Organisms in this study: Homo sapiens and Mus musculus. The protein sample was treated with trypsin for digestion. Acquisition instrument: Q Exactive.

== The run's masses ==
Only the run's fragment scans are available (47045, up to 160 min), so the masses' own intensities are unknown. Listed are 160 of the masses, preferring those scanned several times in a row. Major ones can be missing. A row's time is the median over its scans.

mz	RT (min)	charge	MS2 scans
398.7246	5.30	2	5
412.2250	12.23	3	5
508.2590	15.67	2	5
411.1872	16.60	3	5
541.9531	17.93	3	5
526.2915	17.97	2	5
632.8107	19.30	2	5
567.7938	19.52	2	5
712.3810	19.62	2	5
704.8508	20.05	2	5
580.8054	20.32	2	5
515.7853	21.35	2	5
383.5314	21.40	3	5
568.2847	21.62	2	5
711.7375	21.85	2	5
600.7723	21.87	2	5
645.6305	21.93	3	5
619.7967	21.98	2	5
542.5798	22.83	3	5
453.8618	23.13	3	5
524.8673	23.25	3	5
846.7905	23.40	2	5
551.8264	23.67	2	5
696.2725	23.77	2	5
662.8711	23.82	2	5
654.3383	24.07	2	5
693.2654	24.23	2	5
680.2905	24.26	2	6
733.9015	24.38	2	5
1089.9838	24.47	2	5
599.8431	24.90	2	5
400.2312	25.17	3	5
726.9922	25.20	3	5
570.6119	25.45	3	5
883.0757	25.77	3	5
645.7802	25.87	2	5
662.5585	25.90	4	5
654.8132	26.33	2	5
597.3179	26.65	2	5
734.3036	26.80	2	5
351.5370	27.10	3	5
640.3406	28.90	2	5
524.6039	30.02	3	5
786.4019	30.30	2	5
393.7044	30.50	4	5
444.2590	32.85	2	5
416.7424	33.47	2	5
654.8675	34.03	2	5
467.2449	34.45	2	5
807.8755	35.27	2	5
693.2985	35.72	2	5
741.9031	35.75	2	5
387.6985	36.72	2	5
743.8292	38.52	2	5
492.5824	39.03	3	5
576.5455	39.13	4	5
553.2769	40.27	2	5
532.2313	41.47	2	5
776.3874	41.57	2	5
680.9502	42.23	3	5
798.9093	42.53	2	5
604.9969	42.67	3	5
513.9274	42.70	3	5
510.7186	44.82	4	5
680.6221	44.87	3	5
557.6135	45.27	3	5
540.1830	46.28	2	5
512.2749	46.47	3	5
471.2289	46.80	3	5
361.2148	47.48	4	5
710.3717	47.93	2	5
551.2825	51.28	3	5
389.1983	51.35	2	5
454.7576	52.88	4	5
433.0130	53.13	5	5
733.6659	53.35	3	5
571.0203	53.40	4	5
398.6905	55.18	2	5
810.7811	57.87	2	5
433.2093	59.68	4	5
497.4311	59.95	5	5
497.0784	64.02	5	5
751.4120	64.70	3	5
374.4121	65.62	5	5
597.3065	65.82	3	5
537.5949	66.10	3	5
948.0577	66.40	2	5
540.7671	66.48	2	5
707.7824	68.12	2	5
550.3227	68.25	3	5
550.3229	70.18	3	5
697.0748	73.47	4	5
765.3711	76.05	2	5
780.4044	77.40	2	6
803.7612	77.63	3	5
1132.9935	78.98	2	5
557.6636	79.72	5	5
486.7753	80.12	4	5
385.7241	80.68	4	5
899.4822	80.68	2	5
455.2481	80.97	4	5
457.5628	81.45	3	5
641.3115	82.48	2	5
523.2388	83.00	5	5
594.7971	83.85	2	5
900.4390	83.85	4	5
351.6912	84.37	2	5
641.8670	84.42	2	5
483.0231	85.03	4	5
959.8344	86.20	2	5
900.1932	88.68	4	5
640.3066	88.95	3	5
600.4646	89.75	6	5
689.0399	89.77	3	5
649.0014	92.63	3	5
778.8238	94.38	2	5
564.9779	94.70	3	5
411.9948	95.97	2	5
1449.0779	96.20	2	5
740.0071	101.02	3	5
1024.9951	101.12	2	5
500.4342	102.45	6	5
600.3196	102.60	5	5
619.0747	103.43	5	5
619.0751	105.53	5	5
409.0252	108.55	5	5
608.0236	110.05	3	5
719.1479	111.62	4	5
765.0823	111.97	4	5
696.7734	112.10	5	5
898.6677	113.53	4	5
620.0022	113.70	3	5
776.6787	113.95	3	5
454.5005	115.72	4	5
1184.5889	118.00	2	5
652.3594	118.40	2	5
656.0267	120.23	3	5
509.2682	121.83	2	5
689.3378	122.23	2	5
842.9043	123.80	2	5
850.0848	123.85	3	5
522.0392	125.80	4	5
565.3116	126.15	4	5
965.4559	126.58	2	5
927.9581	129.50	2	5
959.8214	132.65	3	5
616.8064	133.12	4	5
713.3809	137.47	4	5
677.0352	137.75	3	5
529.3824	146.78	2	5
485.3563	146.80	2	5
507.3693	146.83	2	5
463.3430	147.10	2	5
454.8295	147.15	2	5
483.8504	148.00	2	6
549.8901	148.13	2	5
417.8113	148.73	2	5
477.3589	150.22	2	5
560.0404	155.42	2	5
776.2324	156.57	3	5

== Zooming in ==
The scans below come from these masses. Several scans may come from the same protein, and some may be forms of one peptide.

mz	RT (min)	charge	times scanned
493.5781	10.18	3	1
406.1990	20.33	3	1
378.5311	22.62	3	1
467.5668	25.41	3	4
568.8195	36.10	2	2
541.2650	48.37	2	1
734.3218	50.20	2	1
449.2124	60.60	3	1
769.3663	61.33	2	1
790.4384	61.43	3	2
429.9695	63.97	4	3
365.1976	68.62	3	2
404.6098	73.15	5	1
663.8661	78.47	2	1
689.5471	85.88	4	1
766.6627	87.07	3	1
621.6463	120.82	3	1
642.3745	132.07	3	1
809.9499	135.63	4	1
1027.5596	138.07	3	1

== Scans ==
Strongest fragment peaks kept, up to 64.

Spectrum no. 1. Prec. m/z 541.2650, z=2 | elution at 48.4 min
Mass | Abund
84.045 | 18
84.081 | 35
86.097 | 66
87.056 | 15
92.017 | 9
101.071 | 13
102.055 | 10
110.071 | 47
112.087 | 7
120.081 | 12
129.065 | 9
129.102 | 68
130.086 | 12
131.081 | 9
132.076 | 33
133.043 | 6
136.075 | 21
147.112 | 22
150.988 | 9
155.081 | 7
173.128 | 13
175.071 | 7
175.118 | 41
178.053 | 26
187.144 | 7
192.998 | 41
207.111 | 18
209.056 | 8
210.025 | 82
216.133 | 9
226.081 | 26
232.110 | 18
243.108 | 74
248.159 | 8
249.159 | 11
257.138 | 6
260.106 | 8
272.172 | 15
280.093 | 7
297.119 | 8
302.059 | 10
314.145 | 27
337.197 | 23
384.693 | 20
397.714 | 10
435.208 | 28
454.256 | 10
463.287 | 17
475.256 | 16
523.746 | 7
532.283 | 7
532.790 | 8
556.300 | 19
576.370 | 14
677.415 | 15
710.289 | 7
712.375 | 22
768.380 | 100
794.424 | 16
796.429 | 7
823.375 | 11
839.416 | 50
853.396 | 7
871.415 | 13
Best candidate: NQAPDMLHR
P(correct): 95%
Peak assignments: Q-17 immonium 84.045 | L/I immonium 86.097 | a1 87.056 | Q immonium 101.071 | H immonium 110.071 | R-17 immonium 112.087 | y1 175.118 | b2-17 226.081 | b2 243.108 | b3-17 297.119 | b3 314.145 | y6^2 384.693 | y4 556.300 | y6 768.380 | y7 839.416

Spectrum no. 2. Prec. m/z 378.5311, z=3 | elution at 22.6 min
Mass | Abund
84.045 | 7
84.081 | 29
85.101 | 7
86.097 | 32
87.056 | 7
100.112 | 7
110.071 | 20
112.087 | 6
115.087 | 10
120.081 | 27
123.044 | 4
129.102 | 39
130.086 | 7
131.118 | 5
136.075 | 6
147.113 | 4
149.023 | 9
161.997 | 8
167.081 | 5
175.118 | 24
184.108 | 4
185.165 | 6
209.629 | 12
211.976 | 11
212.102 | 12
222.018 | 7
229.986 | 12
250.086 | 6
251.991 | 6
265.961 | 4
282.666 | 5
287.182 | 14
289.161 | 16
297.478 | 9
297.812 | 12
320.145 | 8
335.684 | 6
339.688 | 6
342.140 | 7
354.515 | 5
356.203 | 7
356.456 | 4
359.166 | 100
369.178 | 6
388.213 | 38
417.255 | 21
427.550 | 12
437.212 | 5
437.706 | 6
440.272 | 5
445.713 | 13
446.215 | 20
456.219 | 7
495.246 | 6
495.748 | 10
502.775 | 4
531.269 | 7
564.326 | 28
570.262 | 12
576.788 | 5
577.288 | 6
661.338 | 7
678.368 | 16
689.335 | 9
Best candidate: RSDPNFKNR
P(correct): 99%
Peak assignments: K-17 immonium 84.081 | N immonium 87.056 | R-17 immonium 112.087 | F immonium 120.081 | y1 175.118 | int PN-28 184.108 | int PN 212.102 | y4^2 282.666 | y2 289.161 | y5^2 339.688 | b3-17 342.140 | b3 359.166 | y6^2 388.213 | y3 417.255 | y7-17^2 437.212 | b4 456.219 | y4 564.326 | b5 570.262 | y5-17 661.338 | y5 678.368

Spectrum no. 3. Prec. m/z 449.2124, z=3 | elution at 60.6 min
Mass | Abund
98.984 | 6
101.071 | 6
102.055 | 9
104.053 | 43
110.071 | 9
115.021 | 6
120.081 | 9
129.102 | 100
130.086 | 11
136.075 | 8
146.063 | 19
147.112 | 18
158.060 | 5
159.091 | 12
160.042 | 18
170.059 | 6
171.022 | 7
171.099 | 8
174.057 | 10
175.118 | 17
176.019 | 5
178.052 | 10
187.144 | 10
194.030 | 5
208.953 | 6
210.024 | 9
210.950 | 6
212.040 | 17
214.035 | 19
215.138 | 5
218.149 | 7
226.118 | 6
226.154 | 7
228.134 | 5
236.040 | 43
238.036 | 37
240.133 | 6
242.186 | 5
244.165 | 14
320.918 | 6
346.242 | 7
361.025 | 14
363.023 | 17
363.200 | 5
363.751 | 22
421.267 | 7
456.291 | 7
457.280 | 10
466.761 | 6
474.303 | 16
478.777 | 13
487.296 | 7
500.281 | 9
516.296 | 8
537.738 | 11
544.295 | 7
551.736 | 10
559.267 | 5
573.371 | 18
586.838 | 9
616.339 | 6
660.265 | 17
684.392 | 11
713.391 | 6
Best candidate: C[+39.9949]DMDDKRVVPK
P(correct): 75%
Peak assignments: M immonium 104.053 | y1-18 129.102 | y1-17 130.086 | y1 147.112 | y2-18 226.154 | y2 244.165 | y9^3 363.200 | y6^2 363.751 | y7^2 421.267 | y8^2 478.777 | y9^2 544.295 | b9^2 551.736

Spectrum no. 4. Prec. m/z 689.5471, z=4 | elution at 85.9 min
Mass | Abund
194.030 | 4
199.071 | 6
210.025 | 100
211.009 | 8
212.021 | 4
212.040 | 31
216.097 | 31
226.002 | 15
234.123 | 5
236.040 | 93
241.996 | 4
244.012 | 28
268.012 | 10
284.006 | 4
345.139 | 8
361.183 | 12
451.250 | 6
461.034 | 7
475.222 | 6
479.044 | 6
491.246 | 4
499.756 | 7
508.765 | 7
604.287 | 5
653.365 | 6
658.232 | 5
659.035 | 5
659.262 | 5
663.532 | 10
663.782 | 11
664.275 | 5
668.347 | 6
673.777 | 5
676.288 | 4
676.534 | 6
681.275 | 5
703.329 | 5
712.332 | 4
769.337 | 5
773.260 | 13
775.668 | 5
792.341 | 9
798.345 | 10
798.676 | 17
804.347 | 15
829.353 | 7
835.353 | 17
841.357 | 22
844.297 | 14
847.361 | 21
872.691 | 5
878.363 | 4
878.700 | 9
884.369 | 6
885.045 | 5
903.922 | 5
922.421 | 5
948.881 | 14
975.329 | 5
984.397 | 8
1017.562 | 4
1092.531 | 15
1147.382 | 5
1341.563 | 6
Best candidate: SQESGYYDRMDYEDDRLRDGER
P(correct): 90%
Peak assignments: b2-17 199.071 | b2 216.097 | b3 345.139 | y3 361.183 | y7^2 451.250 | y11^3 475.222 | y8-18^2 499.756 | y8^2 508.765 | y11-18^2 703.329 | y11^2 712.332 | y19^3 804.347 | y13^2 835.353 | y20^3 847.361

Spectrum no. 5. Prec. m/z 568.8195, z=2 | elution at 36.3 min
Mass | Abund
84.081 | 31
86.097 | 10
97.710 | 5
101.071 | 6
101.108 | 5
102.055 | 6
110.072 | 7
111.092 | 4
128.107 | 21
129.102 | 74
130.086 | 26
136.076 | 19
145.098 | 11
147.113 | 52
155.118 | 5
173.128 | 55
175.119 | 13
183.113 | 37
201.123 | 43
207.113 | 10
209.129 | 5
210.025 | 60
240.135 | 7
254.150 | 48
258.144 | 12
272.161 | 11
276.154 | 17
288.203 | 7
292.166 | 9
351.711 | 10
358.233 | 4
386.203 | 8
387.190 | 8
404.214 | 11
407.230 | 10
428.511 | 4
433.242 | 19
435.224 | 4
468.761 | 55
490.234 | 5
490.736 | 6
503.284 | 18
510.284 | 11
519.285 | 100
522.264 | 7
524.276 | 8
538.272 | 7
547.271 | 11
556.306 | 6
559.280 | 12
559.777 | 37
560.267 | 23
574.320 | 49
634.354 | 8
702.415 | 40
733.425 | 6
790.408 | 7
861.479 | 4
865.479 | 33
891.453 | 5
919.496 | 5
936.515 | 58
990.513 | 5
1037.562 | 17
Best candidate: VTAYKAVQEK
P(correct): 99%
Peak assignments: K-17 immonium 84.081 | Q immonium 101.071 | K immonium 101.108 | E immonium 102.055 | y1-18 129.102 | y1-17 130.086 | Y immonium 136.076 | y1 147.113 | a2 173.128 | b2-18 183.113 | b2 201.123 | b3-18 254.150 | y2-18 258.144 | b3 272.161 | y2 276.154 | int YK 292.166 | y6^2 351.711 | y3-18 386.203 | y3-17 387.190 | y3 404.214 | a4 407.230 | y7^2 433.242 | b4 435.224 | y8^2 468.761 | y4 503.284 | y9-18^2 510.284 | y9^2 519.285 | y5-18 556.306 | y5 574.320 | b6 634.354 | y6 702.415 | b7 733.425 | b8 861.479 | y7 865.479 | y8-17 919.496 | y8 936.515 | y9 1037.562

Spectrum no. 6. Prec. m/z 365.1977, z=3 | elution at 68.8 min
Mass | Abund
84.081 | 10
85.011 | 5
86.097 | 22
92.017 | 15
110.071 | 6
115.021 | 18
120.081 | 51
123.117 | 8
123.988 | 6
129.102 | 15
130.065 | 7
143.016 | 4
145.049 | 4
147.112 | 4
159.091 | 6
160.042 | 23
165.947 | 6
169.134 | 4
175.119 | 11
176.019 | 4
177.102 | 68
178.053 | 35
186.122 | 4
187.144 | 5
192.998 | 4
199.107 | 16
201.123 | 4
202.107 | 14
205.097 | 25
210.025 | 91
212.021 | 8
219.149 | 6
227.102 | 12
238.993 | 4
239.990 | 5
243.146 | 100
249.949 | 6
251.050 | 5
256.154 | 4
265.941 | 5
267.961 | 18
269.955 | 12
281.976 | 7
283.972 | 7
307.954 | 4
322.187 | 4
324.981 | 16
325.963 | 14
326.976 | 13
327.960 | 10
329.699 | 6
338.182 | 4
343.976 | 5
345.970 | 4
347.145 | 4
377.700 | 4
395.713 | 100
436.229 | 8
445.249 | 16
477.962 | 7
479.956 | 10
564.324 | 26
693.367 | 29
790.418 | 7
Best candidate: GFVPEKNFR
P(correct): 99%
Peak assignments: K-17 immonium 84.081 | F immonium 120.081 | y1 175.119 | a2 177.102 | b2 205.097 | y2 322.187 | y5-18^2 338.182 | b7-18^2 377.700 | y6^2 395.713 | y3 436.229 | y7^2 445.249 | y4 564.324 | y5 693.367 | y6 790.418

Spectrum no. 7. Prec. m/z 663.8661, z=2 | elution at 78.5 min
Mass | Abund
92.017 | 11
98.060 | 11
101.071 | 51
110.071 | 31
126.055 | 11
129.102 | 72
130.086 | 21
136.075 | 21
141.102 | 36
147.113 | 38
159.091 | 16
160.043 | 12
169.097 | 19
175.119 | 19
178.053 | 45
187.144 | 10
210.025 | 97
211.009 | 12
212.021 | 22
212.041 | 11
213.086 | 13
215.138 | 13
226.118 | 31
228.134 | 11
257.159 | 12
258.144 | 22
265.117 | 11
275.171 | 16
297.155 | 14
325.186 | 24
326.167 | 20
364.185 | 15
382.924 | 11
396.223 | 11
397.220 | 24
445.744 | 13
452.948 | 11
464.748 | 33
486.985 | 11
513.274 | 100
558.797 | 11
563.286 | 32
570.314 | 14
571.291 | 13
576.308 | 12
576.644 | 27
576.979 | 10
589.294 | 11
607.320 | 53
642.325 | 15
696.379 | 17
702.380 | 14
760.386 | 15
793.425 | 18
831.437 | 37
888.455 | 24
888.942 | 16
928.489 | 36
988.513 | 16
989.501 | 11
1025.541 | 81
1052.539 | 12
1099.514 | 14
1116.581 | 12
Best candidate: LPDLKDAEAVQK
P(correct): 90%
Peak assignments: Q immonium 101.071 | y1-18 129.102 | y1-17 130.086 | y1 147.113 | y2-18 257.159 | y2-17 258.144 | y2 275.171 | b3 326.167 | y10^2 558.797 | y11^2 607.320 | y7 760.386 | y10 1116.581

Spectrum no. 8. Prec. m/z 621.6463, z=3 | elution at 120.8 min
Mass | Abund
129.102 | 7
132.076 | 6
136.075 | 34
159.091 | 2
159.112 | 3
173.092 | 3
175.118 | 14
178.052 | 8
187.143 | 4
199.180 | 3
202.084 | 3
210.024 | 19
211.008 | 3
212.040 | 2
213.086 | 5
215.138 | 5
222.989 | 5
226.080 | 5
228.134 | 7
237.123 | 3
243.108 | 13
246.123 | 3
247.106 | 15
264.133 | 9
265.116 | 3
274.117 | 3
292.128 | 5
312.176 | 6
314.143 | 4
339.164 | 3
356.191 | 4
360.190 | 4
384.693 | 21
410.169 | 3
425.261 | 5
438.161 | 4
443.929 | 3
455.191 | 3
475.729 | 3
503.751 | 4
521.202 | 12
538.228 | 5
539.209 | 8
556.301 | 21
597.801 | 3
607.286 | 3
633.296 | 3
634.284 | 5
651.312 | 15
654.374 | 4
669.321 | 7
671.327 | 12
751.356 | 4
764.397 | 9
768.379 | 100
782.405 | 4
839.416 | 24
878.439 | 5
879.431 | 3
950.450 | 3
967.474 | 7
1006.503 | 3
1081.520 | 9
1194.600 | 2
Compared with scan 1, the neutral mass is about 781.40 Da heavier. Shared peaks include scan 1's y1, y4, y6, y6^2 and y7.
Best candidate: QYYTLLNQAPDMLHR
P(correct): 99%
Peak assignments: Y immonium 136.075 | y1 175.118 | int TL-28 187.143 | int PD 213.086 | int TL 215.138 | int LN 228.134 | int YT-28 237.123 | int NQ 243.108 | int YT-18 247.106 | a2 264.133 | int YT 265.116 | b2-18 274.117 | b2 292.128 | y2 312.176 | int NQA 314.143 | int LNQ 356.191 | y6^2 384.693 | y3 425.261 | b3-17 438.161 | b3 455.191 | y8-17^2 475.729 | b4-18 538.228 | b4-17 539.209 | y4 556.301 | y10^2 597.801 | b5-18 651.312 | b5 669.321 | y5 671.327 | y6-17 751.356 | b6-18 764.397 | y6 768.379 | b6 782.405 | y7 839.416 | b7-18 878.439 | y8-17 950.450 | y8 967.474 | b8-18 1006.503 | y9 1081.520 | y10 1194.600

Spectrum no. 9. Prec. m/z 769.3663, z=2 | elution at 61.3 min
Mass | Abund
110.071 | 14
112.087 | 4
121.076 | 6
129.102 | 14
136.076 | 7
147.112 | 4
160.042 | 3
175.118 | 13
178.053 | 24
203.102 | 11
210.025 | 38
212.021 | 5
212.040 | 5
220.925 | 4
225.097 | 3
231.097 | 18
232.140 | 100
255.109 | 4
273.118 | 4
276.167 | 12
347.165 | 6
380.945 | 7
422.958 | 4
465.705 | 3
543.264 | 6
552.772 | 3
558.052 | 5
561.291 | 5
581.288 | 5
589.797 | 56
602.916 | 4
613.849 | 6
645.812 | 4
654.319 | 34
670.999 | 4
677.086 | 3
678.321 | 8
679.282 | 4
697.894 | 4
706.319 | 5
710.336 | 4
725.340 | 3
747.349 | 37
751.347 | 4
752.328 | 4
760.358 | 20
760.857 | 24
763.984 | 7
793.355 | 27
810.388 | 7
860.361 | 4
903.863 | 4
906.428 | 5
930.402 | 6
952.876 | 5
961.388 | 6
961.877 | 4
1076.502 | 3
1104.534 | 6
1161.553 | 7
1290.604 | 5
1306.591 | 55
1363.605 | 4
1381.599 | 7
Best candidate: TEEGPTLSYGRDGR
P(correct): 99%
Peak assignments: R-17 immonium 112.087 | Y immonium 136.076 | y1 175.118 | a2 203.102 | b2 231.097 | y2 232.140 | y3 347.165 | y5-17 543.264 | y10-17^2 552.772 | y10^2 561.291 | y11-17^2 581.288 | y11^2 589.797 | y12-17^2 645.812 | y12^2 654.319 | y6-17 706.319 | b7-18 710.336 | prec-18^2 760.358 | prec-17^2 760.857 | y7-17 793.355 | y7 810.388 | y10-17 1104.534 | y11-17 1161.553 | y12-17 1290.604 | b12 1306.591 | b13 1363.605

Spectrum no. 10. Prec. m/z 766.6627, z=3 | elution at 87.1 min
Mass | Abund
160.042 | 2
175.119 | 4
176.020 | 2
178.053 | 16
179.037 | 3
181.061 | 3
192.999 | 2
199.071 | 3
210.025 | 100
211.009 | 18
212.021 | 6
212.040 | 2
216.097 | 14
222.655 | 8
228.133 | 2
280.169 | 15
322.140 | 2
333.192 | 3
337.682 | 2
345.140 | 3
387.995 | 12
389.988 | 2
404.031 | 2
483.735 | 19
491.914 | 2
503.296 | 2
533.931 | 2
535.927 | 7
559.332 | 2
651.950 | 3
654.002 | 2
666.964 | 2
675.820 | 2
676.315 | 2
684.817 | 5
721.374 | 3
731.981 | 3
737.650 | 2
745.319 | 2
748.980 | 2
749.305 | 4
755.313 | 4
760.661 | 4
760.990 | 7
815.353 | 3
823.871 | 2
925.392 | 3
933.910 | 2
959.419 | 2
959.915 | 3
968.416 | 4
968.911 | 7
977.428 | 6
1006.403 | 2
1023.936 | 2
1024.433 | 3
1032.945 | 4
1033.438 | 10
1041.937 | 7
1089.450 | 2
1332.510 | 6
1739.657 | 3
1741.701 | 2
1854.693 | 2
Relative to scan 4, the neutral mass is about 457.19 Da lighter. The peaks in common include scan 4's b2 and b3. Shifted by that mass, divided by the ion's charge: scan 4's y7^2 to 222.655 (y3^2 here), y8^2 to 280.169 (y4^2 here), y11^2 to 483.735 (y7^2 here), y19^3 to 651.950 (y15^3 here).
Best candidate: SQESGYYDRMDYEDDRLR
P(correct): 99%
Peak assignments: y1 175.119 | b2-17 199.071 | b2 216.097 | y3^2 222.655 | y4^2 280.169 | y5^2 337.682 | b3 345.140 | y7^2 483.735 | y4 559.332 | y15^3 651.950 | y10-18^2 675.820 | y10-17^2 676.315 | y10^2 684.817 | y17^3 737.650 | prec-18^3 760.661 | prec-17^3 760.990 | y12-17^2 815.353 | y12^2 823.871 | y14-17^2 925.392 | y14^2 933.910 | y15-18^2 968.416 | y15-17^2 968.911 | y15^2 977.428 | y16-18^2 1032.945 | y16-17^2 1033.438 | y16^2 1041.937 | b11 1332.510 | b14 1739.657 | b15 1854.693

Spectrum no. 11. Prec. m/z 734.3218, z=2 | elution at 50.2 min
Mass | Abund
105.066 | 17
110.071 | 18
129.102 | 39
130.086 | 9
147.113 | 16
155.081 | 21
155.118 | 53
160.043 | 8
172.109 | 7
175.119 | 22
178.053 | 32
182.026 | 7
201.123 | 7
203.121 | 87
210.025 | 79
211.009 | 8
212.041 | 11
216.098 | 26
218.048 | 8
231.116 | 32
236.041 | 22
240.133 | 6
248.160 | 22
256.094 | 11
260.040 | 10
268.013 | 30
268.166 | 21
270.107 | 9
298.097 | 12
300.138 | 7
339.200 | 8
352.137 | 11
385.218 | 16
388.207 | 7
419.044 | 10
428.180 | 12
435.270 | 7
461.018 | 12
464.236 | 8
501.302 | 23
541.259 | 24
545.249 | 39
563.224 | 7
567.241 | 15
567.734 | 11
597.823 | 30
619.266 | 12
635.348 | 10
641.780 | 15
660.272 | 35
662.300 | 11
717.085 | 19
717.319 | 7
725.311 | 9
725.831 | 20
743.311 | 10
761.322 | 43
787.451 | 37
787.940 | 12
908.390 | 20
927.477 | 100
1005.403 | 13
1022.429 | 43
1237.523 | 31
Best candidate: VMSQNFTN[+0.9840]C[+57.0215]HTK
P(correct): 99%
Peak assignments: H immonium 110.071 | y1-18 129.102 | y1-17 130.086 | y1 147.113 | a2 203.121 | b2 231.116 | y2 248.160 | b3-18 300.138 | y3 385.218 | y4 545.249 | y9-17^2 567.241 | y10^2 619.266 | y5 660.272 | prec-18^2 725.311 | y6-18 743.311 | y6 761.322 | y7 908.390 | y8-17 1005.403 | y8 1022.429 | y10 1237.523

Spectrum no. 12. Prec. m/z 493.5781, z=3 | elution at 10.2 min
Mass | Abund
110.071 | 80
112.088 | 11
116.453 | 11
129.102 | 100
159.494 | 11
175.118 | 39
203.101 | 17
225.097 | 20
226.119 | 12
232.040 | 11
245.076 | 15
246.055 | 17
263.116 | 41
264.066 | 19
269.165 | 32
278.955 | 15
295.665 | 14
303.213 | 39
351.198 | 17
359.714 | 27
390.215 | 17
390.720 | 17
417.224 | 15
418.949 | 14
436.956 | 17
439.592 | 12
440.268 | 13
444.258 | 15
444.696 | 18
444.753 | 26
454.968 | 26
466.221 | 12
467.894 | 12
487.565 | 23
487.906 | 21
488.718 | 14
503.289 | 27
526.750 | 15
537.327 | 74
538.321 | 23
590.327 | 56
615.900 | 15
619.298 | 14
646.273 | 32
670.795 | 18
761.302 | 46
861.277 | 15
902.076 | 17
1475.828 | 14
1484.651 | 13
Best candidate: SRDASEDKSAEKR
P(correct): 99%
Peak assignments: R-17 immonium 112.088 | y1 175.118 | y5^2 295.665 | y2 303.213 | y6-17^2 351.198 | y6^2 359.714 | y7^2 417.224 | prec-17^3 487.906 | b9^2 488.718 | y4 503.289 | y5 590.327 | b6 646.273 | b7 761.302

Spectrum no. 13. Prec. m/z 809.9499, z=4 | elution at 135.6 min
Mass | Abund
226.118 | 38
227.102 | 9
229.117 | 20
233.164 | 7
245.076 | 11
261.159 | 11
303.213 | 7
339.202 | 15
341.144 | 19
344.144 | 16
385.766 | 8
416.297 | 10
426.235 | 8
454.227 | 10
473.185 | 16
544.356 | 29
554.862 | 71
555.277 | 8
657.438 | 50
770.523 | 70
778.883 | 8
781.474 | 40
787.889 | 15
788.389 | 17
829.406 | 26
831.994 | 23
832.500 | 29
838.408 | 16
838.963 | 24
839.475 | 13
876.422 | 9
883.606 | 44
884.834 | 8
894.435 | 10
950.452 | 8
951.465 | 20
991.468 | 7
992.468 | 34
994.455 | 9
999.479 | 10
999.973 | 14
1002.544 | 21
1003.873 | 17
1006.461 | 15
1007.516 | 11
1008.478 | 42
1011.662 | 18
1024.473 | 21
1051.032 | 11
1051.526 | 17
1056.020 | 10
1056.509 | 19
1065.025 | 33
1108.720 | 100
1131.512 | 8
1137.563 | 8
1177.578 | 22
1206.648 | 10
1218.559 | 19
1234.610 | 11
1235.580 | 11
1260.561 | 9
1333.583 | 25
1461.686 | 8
Best candidate: DLDELSRYPEDKITPENLPQILLQLKR
P(correct): 90%
Peak assignments: int PQ 226.118 | int PE 227.102 | b2 229.117 | int DE 245.076 | y2 303.213 | int LPQ 339.202 | int PEN 341.144 | b3 344.144 | y6^2 385.766 | y3 416.297 | int PENL 454.227 | b4 473.185 | y4 544.356 | y9^2 554.862 | y5 657.438 | y6 770.523 | b13-18^2 778.883 | y13^2 781.474 | b13^2 787.889 | b13^2 iso1 788.389 | b7 829.406 | y14^2 831.994 | y14^2 iso1 832.500 | b14^2 838.408 | y7 883.606 | b16^2 951.465 | b8 992.468 | b17-18^2 999.479 | b17-17^2 999.973 | b17^2 1008.478 | y8 1011.662 | b18-18^2 1056.020 | b18-17^2 1056.509 | b18^2 1065.025 | y9 1108.720 | b20^2 1177.578 | b10 1218.559 | b11 1333.583 | b12 1461.686

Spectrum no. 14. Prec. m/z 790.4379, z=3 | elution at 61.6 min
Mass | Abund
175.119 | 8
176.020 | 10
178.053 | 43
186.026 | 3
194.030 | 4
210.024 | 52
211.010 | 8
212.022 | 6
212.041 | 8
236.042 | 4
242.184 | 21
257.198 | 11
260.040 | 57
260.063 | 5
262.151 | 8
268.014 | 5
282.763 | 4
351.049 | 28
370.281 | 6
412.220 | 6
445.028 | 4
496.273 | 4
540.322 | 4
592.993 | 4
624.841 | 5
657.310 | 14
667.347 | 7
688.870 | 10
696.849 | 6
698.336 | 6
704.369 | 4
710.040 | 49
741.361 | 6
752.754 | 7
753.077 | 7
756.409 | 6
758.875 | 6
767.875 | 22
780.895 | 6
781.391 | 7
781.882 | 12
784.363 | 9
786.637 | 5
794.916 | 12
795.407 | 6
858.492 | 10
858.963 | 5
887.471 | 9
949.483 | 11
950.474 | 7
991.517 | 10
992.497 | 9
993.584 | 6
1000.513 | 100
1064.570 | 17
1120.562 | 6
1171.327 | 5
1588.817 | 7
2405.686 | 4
Best candidate: IKKPEGKPDQKFDQKQELGR
P(correct): 99%
Peak assignments: y1 175.119 | b2 242.184 | b3 370.281 | int KPEG 412.220 | y10^2 624.841 | y17^3 667.347 | y11^2 688.870 | b13^2 756.409 | y13^2 794.916 | y7 858.492 | y14^2 858.963 | y15^2 887.471 | y17-18^2 991.517 | b9 993.584 | y17^2 1000.513 | y18^2 1064.570 | y9 1120.562 | y13 1588.817

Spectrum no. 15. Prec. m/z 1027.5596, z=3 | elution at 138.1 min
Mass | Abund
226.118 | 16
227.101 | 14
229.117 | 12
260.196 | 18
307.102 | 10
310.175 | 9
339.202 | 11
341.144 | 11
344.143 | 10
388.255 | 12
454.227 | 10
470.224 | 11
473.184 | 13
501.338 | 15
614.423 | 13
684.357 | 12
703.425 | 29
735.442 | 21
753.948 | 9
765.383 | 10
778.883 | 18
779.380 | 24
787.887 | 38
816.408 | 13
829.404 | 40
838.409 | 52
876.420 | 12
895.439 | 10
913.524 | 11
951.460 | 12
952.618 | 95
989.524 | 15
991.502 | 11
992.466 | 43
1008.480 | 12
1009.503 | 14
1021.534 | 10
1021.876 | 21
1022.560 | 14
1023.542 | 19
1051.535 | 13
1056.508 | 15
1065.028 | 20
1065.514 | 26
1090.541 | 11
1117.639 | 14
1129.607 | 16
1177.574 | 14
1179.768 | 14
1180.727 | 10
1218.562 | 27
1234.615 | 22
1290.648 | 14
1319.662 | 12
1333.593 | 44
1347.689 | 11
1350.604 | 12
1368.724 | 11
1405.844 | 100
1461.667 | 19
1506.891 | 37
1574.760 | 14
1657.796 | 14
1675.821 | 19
Compared with scan 13, this peptide measures about 156.11 Da lighter. The peaks in common include that scan's b11, b12, b13^2, b14^2, b16^2, b17^2, b18^2 and b20^2. Shifted by that mass, divided by the ion's charge: that scan's y5 to 501.338 (y4 here), y6 to 614.423 (y5 here), y9 to 952.618 (y8 here), y13^2 to 703.425 (y12^2 here), y14^2 to 753.948 (y13^2 here).
Best candidate: DLDELSRYPEDKITPENLPQILLQLK
P(correct): 99%
Peak assignments: int PQ 226.118 | int PE 227.101 | b2 229.117 | y2 260.196 | int LPQ 339.202 | int PEN 341.144 | b3 344.143 | y3 388.255 | int PENL 454.227 | int PEDK 470.224 | b4 473.184 | y4 501.338 | y5 614.423 | int PEDKIT 684.357 | y12^2 703.425 | y13^2 753.948 | b13-18^2 778.883 | b13-17^2 779.380 | b13^2 787.887 | b7 829.404 | b14^2 838.409 | b16^2 951.460 | y8 952.618 | b8 992.466 | b17^2 1008.480 | prec-17^3 1021.876 | b18-17^2 1056.508 | b18^2 1065.028 | y19-18^2 1117.639 | b20^2 1177.574 | b10 1218.562 | b22^2 1290.648 | b11 1333.593 | y12 1405.844 | b12 1461.667 | y13 1506.891 | b13 1574.760 | b14-18 1657.796 | b14 1675.821

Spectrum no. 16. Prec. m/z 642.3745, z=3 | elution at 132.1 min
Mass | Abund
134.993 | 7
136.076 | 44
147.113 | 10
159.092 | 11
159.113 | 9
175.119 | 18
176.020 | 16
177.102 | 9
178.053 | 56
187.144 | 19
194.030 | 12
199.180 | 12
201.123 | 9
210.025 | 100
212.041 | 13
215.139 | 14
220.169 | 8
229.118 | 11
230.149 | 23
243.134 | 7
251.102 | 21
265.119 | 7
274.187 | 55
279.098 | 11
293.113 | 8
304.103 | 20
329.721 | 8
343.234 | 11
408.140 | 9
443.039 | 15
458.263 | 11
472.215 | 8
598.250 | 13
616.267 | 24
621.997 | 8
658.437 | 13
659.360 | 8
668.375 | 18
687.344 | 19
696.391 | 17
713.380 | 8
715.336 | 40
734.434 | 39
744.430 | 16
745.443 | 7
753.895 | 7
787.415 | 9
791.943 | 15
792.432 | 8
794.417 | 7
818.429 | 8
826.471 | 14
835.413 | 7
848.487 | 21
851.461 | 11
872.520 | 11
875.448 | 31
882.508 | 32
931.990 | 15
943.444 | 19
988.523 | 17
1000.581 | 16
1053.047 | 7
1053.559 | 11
Best candidate: TKIDPSALVQKLELDVR
P(correct): 99%
Peak assignments: y1 175.119 | b2 230.149 | y2 274.187 | b3 343.234 | b4 458.263 | b7 713.380 | y13^2 734.434 | y6 744.430 | y14^2 791.943 | b8 826.471 | y15^2 848.487 | y7 872.520 | y8 1000.581

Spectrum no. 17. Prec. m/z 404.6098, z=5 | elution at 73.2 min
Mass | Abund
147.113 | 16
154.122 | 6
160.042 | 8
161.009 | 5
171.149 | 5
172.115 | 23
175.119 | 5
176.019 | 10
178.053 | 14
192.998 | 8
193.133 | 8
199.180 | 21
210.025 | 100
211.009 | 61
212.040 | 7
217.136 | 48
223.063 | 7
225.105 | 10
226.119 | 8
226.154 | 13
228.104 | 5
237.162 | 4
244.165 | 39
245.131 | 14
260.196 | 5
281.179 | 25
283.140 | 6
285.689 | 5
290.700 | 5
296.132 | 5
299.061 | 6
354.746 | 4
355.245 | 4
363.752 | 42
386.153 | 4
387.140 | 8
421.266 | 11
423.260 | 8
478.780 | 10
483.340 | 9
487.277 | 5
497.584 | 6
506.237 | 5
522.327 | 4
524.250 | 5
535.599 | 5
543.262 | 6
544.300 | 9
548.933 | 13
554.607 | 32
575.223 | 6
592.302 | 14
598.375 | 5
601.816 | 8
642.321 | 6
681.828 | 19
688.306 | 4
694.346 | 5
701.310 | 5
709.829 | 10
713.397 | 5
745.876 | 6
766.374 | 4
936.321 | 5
Best candidate: MLLGNKC[+57.0215]DMDDKRVVPK
P(correct): 99%
Peak assignments: y1 147.113 | a2 217.136 | y2-18 226.154 | y2 244.165 | b2 245.131 | y7^3 281.179 | int RVV 355.245 | y6^2 363.752 | y7^2 421.266 | y8^2 478.780 | int KRVV 483.340 | y12^3 497.584 | y13^3 535.599 | y9^2 544.300 | y14^3 554.607 | y15^3 592.302 | y10^2 601.816 | y11^2 681.828 | y12^2 745.876

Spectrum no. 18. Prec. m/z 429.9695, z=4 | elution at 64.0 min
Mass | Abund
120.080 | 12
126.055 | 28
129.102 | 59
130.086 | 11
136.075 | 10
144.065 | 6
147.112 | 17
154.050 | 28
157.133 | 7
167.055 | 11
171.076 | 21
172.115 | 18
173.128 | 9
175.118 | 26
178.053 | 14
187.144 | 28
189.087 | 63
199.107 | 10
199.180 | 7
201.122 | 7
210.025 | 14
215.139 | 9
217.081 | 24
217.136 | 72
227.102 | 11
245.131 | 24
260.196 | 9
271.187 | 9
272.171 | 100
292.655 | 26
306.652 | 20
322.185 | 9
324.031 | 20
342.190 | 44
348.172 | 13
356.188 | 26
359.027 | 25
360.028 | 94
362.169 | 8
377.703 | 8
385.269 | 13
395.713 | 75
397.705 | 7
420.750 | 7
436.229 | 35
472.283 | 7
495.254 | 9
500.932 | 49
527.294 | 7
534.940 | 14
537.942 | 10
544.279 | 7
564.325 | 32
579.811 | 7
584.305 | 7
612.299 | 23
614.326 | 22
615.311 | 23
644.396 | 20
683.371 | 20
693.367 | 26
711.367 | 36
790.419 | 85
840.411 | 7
Compared with scan 6, this peptide measures about 623.28 Da heavier. Recurring here: that scan's y1, y2, y3, y4, y5, y6 and y6^2.
Best candidate: SEGGHRGFVPEKNFR
P(correct): 99%
Peak assignments: F immonium 120.080 | y1 175.118 | a2 189.087 | b2 217.081 | y2 322.185 | y6^2 395.713 | y3 436.229 | y13^3 500.932 | y4 564.325 | y5 693.367 | y6 790.419

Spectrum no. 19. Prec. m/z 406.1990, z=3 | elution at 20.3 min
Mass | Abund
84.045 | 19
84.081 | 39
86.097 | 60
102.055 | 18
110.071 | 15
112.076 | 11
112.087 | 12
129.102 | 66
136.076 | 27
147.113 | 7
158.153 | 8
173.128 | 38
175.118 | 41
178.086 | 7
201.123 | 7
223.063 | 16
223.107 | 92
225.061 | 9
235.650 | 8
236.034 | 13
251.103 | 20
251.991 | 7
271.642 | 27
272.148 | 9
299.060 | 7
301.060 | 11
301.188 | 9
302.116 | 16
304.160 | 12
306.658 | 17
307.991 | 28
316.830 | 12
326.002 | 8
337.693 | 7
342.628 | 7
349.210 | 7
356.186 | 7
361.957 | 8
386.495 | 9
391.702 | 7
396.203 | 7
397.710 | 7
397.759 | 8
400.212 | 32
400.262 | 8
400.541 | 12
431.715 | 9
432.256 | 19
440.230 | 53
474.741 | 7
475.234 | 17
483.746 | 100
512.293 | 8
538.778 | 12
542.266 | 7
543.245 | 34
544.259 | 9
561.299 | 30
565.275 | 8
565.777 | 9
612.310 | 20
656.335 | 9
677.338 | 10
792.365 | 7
Best candidate: SYSPAHNRER
P(correct): 99%
Peak assignments: E-18 immonium 84.045 | E immonium 102.055 | H immonium 110.071 | R-17 immonium 112.087 | Y immonium 136.076 | y1 175.118 | a2 223.107 | b2 251.103 | y2 304.160 | y5^2 356.186 | y6^2 391.702 | y7-17^2 431.715 | y7^2 440.230 | y8-18^2 474.741 | y8-17^2 475.234 | y8^2 483.746 | y9^2 565.275 | y9^2 iso1 565.777

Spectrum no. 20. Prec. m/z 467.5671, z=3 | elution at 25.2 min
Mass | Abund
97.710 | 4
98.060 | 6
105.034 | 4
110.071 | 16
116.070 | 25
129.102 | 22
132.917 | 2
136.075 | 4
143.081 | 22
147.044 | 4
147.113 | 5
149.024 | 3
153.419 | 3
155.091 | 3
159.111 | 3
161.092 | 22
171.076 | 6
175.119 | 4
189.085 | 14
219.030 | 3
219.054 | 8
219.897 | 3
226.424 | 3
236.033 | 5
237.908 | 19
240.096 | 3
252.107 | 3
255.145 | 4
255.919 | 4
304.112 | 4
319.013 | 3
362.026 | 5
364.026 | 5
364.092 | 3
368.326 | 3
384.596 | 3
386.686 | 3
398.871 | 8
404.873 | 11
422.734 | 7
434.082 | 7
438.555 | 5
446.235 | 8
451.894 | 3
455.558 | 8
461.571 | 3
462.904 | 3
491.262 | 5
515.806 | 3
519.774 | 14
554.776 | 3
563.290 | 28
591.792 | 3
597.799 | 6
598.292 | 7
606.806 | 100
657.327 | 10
Best candidate: STSSGHREISSPR
P(correct): 99%
Peak assignments: H immonium 110.071 | a2 161.092 | b2-18 171.076 | y1 175.119 | b2 189.085 | y2-17 255.145 | y11^3 404.873 | y7^2 422.734 | y12^3 438.555 | y4 446.235 | y8^2 491.262 | y9^2 519.774 | y10-17^2 554.776 | y10^2 563.290 | y11-18^2 597.799 | y11-17^2 598.292 | y11^2 606.806 | y12^2 657.327

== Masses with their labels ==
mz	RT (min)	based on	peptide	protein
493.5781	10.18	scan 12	SRDASEDKSAEKR	NCBP3
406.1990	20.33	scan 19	SYSPAHNRER	THRAP3
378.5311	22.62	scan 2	RSDPNFKNR	TOMM20
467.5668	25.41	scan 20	STSSGHREISSPR	ZC3HAV1
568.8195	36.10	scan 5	VTAYKAVQEK	THRAP3
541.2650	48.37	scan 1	NQAPDMLHR	G3BP1
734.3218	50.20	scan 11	VMSQNFTN[+0.9840]C[+57.0215]HTK	G3BP1
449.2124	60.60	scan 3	C[+39.9949]DMDDKRVVPK (uncertain)	RAB10, if the peptide is right
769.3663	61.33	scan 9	TEEGPTLSYGRDGR	MATR3
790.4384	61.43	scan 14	IKKPEGKPDQKFDQKQELGR	MATR3
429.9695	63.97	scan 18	SEGGHRGFVPEKNFR	THRAP3
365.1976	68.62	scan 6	GFVPEKNFR	THRAP3
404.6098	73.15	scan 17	MLLGNKC[+57.0215]DMDDKRVVPK	RAB10
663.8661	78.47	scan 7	LPDLKDAEAVQK	TOMM20
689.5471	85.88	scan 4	SQESGYYDRMDYEDDRLRDGER	MATR3
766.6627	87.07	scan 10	SQESGYYDRMDYEDDRLR	MATR3
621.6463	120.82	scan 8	QYYTLLNQAPDMLHR	G3BP1
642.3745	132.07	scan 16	TKIDPSALVQKLELDVR	SLX9
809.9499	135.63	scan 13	DLDELSRYPEDKITPENLPQILLQLKR	MATR3
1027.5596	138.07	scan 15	DLDELSRYPEDKITPENLPQILLQLK	MATR3

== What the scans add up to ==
- Scans 1, 8 and 11: 3 peptides of Ras GTPase-activating protein-binding protein 1 (G3BP1, Q13283). These scans cover residues 18-32 and 65-76 of its 466 residues.
- Scans 2 and 7: 2 peptides of Mitochondrial import receptor subunit TOM20 homolog (TOMM20, Q15388). These scans cover residues 29-37 and 57-68 of its 145 residues.
- Scans 4, 9, 10, 13, 14 and 15: 6 peptides of Matrin-3 (MATR3, P43243). These scans cover residues 121-147, 150-163, 208-229 and 477-496 of its 847 residues.
- Scans 5, 6, 18 and 19: 4 peptides of Thyroid hormone receptor-associated protein 3 (THRAP3, Q9Y2W1). These scans cover residues 53-62 and 508-532 of its 955 residues.